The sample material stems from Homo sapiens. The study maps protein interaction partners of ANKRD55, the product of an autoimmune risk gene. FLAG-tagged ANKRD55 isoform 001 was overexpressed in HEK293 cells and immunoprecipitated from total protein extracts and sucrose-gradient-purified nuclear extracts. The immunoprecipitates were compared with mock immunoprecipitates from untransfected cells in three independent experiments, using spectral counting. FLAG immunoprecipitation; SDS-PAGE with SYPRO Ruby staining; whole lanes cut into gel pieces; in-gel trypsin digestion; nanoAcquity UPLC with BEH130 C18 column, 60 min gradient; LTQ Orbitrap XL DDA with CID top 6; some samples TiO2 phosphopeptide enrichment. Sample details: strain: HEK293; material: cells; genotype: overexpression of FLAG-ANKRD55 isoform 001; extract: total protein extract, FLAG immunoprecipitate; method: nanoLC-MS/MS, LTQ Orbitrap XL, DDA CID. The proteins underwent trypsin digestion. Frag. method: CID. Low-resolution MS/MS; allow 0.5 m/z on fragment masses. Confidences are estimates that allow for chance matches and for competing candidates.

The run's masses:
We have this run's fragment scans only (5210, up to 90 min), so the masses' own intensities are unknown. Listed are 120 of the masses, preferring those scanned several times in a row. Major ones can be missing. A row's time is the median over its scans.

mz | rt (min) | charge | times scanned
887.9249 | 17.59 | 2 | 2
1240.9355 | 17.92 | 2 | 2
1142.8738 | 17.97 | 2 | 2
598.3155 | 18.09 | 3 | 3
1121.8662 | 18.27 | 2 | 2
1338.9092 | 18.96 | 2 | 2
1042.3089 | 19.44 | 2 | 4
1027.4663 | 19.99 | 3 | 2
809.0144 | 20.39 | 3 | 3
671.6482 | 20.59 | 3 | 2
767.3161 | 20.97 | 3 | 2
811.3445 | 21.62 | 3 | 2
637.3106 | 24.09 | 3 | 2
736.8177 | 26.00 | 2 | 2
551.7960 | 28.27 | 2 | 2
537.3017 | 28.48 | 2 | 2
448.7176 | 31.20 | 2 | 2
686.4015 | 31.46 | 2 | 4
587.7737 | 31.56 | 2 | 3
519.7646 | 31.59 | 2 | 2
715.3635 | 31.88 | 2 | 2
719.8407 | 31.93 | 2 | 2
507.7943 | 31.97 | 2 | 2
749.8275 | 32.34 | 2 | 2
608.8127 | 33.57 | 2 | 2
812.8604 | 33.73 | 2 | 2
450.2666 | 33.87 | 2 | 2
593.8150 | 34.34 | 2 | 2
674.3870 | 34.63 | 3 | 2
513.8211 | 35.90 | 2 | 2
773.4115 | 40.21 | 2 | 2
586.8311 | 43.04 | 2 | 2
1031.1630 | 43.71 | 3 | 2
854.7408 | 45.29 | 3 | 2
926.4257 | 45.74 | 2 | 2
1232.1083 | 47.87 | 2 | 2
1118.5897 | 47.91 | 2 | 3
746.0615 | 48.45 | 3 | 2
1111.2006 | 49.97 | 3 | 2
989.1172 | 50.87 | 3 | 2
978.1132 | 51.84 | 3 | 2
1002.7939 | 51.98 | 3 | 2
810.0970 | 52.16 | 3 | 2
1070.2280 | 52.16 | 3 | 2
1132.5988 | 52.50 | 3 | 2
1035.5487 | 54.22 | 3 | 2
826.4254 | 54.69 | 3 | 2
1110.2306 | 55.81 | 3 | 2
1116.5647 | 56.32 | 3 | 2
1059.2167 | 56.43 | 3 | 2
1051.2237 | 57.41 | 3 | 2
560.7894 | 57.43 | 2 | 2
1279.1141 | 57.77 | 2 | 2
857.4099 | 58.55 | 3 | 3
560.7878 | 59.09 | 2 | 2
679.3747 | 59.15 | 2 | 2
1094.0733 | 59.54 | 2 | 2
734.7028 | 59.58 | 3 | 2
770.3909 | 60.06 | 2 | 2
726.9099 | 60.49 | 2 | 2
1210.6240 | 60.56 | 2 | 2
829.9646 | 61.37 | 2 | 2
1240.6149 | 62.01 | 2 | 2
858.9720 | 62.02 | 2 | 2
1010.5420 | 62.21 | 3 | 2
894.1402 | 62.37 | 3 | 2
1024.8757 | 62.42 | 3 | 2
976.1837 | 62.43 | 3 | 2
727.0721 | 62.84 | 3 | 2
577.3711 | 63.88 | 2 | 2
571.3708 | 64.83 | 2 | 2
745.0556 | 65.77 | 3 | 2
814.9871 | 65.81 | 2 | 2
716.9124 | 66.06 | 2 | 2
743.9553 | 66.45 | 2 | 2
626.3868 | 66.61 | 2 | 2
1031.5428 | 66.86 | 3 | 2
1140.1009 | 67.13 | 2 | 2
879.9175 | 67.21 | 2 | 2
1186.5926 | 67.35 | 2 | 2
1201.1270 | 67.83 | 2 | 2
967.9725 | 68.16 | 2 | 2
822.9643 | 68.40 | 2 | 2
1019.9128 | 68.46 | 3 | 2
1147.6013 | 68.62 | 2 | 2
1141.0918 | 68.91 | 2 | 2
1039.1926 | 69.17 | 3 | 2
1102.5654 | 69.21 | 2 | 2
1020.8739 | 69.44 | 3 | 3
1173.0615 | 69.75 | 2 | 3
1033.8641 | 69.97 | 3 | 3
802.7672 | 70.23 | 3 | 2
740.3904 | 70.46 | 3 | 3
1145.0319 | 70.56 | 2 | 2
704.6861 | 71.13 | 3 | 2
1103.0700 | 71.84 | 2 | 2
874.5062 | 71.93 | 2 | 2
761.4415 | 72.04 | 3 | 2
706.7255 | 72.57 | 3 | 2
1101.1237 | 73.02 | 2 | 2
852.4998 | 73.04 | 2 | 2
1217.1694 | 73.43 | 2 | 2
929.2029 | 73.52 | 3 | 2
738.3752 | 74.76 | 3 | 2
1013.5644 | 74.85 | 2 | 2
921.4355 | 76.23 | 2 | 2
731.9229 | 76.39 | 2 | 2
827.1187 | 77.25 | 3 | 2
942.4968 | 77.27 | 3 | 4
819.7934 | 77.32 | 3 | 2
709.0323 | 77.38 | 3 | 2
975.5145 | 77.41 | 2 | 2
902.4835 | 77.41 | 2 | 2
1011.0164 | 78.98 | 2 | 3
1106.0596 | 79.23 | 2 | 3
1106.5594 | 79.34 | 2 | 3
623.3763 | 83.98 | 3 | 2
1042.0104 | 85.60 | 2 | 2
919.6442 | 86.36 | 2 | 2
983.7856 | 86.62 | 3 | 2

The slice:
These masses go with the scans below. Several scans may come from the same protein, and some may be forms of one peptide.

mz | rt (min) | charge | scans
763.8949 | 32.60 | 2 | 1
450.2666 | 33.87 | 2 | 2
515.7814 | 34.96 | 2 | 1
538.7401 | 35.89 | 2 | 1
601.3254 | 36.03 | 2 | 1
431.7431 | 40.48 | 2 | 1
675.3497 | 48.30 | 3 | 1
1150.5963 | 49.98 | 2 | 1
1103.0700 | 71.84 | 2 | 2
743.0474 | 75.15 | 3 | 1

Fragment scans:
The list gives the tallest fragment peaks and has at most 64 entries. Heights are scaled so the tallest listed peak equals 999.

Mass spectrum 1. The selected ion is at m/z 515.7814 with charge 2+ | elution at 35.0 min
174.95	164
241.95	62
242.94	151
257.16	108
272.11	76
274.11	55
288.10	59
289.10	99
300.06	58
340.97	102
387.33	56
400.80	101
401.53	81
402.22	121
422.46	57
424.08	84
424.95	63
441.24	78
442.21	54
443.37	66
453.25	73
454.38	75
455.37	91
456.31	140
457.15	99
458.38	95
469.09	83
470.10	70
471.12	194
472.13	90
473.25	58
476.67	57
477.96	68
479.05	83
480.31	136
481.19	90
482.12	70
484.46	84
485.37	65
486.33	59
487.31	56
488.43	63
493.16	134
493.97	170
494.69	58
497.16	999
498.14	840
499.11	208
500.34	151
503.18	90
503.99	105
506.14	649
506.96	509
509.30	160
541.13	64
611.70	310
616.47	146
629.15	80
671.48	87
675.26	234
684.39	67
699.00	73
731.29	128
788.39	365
Marked peaks:
174.95 → y1
288.10 → y2
402.22 → y3
788.39 → y6
242.94 → b2
629.15 → b5
Plausible peptides:
  LEEKENIR, 75%
Source protein: Alpha-protein kinase 2 (ALPK2, Q86TB3), if the peptide is right

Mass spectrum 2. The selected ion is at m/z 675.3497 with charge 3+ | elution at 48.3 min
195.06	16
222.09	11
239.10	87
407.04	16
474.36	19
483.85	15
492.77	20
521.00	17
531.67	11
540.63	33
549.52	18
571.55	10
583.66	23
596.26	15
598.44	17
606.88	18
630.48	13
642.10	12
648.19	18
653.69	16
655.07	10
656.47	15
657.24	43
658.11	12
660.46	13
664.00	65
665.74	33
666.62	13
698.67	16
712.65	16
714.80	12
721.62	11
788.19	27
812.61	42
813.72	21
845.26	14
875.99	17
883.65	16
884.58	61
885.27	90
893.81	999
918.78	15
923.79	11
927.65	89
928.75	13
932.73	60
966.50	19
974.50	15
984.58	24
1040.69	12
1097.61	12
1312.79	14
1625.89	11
Marked peaks:
812.61 → y7
657.24 → y12++
984.58 → b9
492.77 → b9++
813.72 → y7 isotope
Plausible peptides:
  M(ox)QLHGEGSQDLSTKVHIK, 60%
Source protein: Taste receptor type 2 member 50 (TAS2R50, P59544), if the peptide is right

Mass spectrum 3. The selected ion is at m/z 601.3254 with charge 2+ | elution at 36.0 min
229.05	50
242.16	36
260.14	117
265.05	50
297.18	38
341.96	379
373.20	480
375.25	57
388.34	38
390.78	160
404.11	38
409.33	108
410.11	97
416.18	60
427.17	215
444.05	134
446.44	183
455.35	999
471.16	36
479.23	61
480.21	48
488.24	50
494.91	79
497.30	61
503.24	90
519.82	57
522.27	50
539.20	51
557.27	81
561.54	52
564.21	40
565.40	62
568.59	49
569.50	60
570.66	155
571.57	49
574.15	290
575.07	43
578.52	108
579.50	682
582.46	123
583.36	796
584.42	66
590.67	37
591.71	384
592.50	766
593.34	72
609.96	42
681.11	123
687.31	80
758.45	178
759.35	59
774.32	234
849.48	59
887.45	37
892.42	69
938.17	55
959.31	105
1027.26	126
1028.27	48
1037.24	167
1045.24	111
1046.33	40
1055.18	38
Marked peaks:
375.25 → y3
503.24 → y4
574.15 → y5
687.31 → y6
774.32 → y7
959.31 → y9
229.05 → y2-NH3
557.27 → y5-NH3
681.11 → b7-H2O
592.50 → precursor-H2O++
575.07 → y5 isotope
Plausible peptides:
  ELGQSLAQEVK, 90%
  WKELAAQEAR, 5%
Different peptides fit this precursor.

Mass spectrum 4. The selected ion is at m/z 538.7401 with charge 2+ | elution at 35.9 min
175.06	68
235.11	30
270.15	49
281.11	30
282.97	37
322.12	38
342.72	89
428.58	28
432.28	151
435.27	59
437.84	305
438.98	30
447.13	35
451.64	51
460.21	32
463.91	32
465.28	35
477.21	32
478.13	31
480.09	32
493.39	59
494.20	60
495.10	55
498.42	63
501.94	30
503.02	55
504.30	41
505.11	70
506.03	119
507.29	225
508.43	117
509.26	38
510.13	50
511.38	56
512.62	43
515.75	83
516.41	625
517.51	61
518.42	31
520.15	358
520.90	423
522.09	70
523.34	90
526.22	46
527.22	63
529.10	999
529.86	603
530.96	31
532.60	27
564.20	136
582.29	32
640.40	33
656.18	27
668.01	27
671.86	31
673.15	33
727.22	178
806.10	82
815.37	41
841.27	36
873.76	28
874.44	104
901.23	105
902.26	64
Marked peaks:
435.27 → y3
564.20 → y4
727.22 → y5
874.44 → y6
437.84 → y6++
Plausible peptides:
  SDFYEIM(ox)R, 99%
Source protein: Patatin-like phospholipase domain-containing protein 6 (PNPLA6, Q8IY17)

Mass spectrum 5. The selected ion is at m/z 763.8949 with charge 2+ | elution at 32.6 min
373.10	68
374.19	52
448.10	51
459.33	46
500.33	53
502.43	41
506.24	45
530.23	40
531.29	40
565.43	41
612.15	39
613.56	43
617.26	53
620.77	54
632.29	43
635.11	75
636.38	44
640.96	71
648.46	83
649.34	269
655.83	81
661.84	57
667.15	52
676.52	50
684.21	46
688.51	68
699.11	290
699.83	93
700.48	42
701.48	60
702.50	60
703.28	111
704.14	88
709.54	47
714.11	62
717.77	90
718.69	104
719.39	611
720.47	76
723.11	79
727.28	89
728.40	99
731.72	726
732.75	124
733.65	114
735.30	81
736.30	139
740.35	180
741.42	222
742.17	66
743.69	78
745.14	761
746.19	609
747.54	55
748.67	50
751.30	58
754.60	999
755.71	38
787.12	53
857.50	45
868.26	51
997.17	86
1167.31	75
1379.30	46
Marked peaks:
740.35 → y6
868.26 → y7
1167.31 → y10
787.12 → b7
723.11 → y6-NH3
640.96 → b6-H2O
997.17 → y8 or b9
754.60 → precursor-H2O++
Plausible peptides:
  M(ox)LVVAEQPLHAM(ox)R, 99%
Source protein: E3 ubiquitin-protein ligase UBR5 (UBR5, O95071)

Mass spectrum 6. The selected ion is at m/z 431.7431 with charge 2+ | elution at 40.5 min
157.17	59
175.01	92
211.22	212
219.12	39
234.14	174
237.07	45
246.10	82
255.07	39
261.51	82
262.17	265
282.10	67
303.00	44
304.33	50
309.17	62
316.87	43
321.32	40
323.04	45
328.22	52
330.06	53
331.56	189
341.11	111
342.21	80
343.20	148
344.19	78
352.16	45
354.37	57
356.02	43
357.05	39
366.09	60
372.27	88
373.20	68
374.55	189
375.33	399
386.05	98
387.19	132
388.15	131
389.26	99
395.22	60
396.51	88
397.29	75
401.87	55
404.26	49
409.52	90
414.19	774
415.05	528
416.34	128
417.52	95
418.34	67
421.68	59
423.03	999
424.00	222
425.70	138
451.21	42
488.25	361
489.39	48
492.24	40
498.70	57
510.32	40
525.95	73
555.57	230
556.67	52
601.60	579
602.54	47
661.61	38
Marked peaks:
175.01 → y1
304.33 → y2
488.25 → y4
601.60 → y5
262.17 → b2
157.17 → y1-H2O
234.14 → a2
375.33 → y3 or b3
423.03 → precursor-H2O++
489.39 → y4 isotope
602.54 → y5 isotope
Plausible peptides:
  NFLLAER, 70%

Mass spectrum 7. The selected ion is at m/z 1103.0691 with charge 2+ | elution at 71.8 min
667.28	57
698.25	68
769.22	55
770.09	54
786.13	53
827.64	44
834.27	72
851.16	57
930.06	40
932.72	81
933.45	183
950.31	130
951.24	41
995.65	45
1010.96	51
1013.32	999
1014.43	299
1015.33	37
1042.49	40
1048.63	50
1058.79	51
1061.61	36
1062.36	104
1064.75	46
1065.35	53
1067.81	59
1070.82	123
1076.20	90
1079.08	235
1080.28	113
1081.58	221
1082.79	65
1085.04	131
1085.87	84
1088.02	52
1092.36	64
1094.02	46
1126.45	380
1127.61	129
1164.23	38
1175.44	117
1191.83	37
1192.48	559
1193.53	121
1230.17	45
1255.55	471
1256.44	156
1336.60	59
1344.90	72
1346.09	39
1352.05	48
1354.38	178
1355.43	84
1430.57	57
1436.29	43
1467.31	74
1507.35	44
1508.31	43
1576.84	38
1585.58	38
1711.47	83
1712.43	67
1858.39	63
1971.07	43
Marked peaks:
698.25 → y6
769.22 → y7
1013.32 → y9
1126.45 → y10
1255.55 → y11
1354.38 → y12
1010.96 → y17++
851.16 → b7
950.31 → b8
1079.08 → b9
1192.48 → b10
1711.47 → b15
1336.60 → y12-H2O
834.27 → b7-NH3
933.45 → b8-NH3
1062.36 → b9-NH3
1175.44 → b10-NH3
1094.02 → precursor-H2O++
951.24 → b8 isotope
1014.43 → y9 isotope
1080.28 → b9 isotope
1127.61 → y10 isotope
1193.53 → b10 isotope
1256.44 → y11 isotope
1355.43 → y12 isotope
1712.43 → b15 isotope
Plausible peptides:
  ALYENM(ox)LVELPFAGFFLSK, 99%
Source protein: Ubiquitin-protein ligase E3C (UBE3C, Q15386)

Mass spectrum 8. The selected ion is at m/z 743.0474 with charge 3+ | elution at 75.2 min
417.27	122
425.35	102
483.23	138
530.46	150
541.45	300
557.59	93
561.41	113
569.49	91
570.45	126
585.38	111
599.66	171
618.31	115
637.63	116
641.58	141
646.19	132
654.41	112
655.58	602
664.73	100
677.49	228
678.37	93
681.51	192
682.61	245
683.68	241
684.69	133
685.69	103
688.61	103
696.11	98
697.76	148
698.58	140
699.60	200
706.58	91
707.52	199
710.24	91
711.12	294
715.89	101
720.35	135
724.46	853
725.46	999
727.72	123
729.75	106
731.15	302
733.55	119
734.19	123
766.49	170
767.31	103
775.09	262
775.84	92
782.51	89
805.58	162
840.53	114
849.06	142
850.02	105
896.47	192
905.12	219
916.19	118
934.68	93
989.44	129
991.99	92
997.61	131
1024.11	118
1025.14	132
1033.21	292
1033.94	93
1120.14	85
Marked peaks: none
Plausible peptides: unknown

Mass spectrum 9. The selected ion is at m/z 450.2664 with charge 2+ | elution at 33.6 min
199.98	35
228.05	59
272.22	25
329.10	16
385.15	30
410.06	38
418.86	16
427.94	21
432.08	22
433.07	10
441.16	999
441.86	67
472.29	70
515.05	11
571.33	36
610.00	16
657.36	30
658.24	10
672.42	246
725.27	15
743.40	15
Marked peaks:
385.15 → y3
472.29 → y4
272.22 → b2
427.94 → b3
410.06 → b3-H2O
441.16 → precursor-H2O++
Plausible peptides:
  RDRSPIR, 40%
  RDLSPRR, 15%
  RDRSLPR, 5%
Different peptides fit this precursor.

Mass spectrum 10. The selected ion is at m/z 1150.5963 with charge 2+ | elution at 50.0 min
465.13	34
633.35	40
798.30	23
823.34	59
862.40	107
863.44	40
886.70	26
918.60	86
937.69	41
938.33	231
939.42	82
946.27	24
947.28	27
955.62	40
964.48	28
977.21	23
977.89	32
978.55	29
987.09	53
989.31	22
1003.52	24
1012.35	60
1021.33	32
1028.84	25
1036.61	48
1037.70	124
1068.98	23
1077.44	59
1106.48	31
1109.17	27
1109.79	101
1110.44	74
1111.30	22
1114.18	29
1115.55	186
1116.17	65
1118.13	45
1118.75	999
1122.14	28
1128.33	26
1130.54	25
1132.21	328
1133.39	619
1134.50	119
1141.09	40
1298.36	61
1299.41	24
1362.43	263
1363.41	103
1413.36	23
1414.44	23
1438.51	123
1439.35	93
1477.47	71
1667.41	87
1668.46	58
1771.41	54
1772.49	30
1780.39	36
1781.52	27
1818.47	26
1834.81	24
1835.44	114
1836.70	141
Marked peaks:
1077.44 → y10
1438.51 → y13
964.48 → y17++
862.40 → b7
1110.44 → b9
633.35 → b5-H2O
946.27 → b8-NH3
863.44 → b7 isotope
1111.30 → b9 isotope
1439.35 → y13 isotope
Plausible peptides:
  MIKYDPNTFLSENISKSSII, 80%
Source protein: Isoform 3 of Interleukin-18 receptor accessory protein (IL18RAP, O95256-3), if the peptide is right

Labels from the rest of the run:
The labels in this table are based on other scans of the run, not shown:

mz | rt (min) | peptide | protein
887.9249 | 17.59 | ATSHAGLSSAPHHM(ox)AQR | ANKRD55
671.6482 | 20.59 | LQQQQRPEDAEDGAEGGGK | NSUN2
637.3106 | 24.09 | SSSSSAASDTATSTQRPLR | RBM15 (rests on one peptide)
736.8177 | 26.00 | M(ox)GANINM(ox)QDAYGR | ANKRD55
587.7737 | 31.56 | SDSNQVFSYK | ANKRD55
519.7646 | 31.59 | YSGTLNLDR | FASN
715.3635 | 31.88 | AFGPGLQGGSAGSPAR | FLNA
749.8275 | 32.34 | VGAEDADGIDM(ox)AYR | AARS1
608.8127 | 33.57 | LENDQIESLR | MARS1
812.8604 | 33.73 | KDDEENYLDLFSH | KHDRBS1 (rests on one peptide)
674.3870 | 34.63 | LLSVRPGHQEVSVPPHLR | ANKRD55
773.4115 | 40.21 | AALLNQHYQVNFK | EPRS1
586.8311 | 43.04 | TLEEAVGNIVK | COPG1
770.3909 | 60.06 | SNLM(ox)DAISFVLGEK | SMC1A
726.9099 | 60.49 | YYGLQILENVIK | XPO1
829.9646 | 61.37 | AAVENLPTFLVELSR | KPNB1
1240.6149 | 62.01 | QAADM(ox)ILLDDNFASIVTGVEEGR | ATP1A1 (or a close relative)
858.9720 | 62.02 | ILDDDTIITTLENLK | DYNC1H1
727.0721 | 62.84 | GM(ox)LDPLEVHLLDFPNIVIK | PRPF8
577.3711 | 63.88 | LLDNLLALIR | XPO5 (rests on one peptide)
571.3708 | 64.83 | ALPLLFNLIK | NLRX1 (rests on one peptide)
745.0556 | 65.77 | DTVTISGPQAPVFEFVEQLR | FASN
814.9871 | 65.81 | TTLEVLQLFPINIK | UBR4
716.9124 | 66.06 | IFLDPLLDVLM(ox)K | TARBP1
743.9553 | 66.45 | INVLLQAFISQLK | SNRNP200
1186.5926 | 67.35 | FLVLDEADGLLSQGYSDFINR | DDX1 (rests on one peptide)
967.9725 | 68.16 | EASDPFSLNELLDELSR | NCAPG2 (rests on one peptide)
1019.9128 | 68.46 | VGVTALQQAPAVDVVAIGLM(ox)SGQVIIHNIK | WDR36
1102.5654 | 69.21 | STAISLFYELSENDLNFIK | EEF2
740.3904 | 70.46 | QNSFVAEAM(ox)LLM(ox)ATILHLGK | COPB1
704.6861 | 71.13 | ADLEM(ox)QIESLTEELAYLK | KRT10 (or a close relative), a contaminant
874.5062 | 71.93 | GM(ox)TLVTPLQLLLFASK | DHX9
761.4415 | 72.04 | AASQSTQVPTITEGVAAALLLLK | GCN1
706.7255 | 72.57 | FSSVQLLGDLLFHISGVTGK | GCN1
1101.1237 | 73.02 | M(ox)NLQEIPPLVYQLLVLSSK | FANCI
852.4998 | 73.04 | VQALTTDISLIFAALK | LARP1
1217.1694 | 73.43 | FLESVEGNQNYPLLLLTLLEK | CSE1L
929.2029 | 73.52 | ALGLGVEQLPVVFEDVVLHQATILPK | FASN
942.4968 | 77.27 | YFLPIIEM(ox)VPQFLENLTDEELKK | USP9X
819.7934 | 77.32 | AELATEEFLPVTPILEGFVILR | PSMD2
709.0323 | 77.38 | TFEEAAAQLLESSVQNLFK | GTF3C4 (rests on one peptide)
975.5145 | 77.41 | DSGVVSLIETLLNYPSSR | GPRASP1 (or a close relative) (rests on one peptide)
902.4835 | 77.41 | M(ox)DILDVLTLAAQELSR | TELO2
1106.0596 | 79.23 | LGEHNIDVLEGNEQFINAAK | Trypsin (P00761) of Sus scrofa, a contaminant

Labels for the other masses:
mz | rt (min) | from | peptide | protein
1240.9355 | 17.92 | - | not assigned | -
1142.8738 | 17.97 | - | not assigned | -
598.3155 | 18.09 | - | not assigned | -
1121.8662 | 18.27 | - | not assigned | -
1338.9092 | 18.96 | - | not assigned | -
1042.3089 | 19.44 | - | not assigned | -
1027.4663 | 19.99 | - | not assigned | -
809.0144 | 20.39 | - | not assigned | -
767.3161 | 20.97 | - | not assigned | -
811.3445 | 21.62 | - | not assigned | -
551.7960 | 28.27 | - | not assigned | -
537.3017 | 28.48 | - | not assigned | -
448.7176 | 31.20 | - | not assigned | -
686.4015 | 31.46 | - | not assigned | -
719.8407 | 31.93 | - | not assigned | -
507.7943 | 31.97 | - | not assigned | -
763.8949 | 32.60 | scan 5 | M(ox)LVVAEQPLHAM(ox)R | UBR5
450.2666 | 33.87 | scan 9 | RDRSPIR (only a guess) | -
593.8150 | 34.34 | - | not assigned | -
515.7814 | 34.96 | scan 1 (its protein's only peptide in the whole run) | LEEKENIR (uncertain) | ALPK2, if the peptide is right (rests on one peptide)
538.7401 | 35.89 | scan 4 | SDFYEIM(ox)R | PNPLA6
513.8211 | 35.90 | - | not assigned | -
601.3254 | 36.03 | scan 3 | ELGQSLAQEVK | -
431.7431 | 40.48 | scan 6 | NFLLAER (uncertain) | -
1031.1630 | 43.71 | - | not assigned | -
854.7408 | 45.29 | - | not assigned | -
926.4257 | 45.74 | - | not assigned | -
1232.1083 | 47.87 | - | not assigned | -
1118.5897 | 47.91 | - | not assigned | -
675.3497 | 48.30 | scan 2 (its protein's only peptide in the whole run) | M(ox)QLHGEGSQDLSTKVHIK (uncertain) | TAS2R50, if the peptide is right (rests on one peptide)
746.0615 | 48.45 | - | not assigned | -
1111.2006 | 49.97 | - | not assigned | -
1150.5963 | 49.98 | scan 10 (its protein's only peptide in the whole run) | MIKYDPNTFLSENISKSSII (uncertain) | IL18RAP, if the peptide is right (rests on one peptide)
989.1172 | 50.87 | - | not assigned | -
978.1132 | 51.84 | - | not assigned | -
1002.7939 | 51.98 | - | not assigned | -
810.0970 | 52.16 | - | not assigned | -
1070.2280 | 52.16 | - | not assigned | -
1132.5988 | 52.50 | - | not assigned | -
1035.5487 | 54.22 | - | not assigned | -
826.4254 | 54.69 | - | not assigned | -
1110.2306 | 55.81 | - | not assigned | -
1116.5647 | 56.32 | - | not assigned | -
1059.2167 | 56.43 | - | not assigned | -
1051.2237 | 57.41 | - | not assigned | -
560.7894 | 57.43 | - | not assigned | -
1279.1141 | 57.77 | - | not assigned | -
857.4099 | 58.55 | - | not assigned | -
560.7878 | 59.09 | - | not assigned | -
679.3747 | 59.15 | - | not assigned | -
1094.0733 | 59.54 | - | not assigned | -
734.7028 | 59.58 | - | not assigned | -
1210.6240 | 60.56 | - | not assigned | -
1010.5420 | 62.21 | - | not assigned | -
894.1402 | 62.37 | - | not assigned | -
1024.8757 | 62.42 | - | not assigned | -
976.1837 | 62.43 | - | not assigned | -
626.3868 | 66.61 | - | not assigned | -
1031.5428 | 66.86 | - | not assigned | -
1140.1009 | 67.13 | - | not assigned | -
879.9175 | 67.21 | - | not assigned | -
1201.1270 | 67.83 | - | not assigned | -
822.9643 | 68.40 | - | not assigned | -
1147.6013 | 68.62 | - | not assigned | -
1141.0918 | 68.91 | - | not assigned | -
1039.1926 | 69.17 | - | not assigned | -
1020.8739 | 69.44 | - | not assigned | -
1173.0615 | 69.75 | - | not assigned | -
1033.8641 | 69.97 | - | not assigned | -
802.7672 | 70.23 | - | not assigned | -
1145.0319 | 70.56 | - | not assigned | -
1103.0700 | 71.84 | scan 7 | ALYENM(ox)LVELPFAGFFLSK | UBE3C
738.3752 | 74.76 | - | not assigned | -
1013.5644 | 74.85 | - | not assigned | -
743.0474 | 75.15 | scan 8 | not assigned | -
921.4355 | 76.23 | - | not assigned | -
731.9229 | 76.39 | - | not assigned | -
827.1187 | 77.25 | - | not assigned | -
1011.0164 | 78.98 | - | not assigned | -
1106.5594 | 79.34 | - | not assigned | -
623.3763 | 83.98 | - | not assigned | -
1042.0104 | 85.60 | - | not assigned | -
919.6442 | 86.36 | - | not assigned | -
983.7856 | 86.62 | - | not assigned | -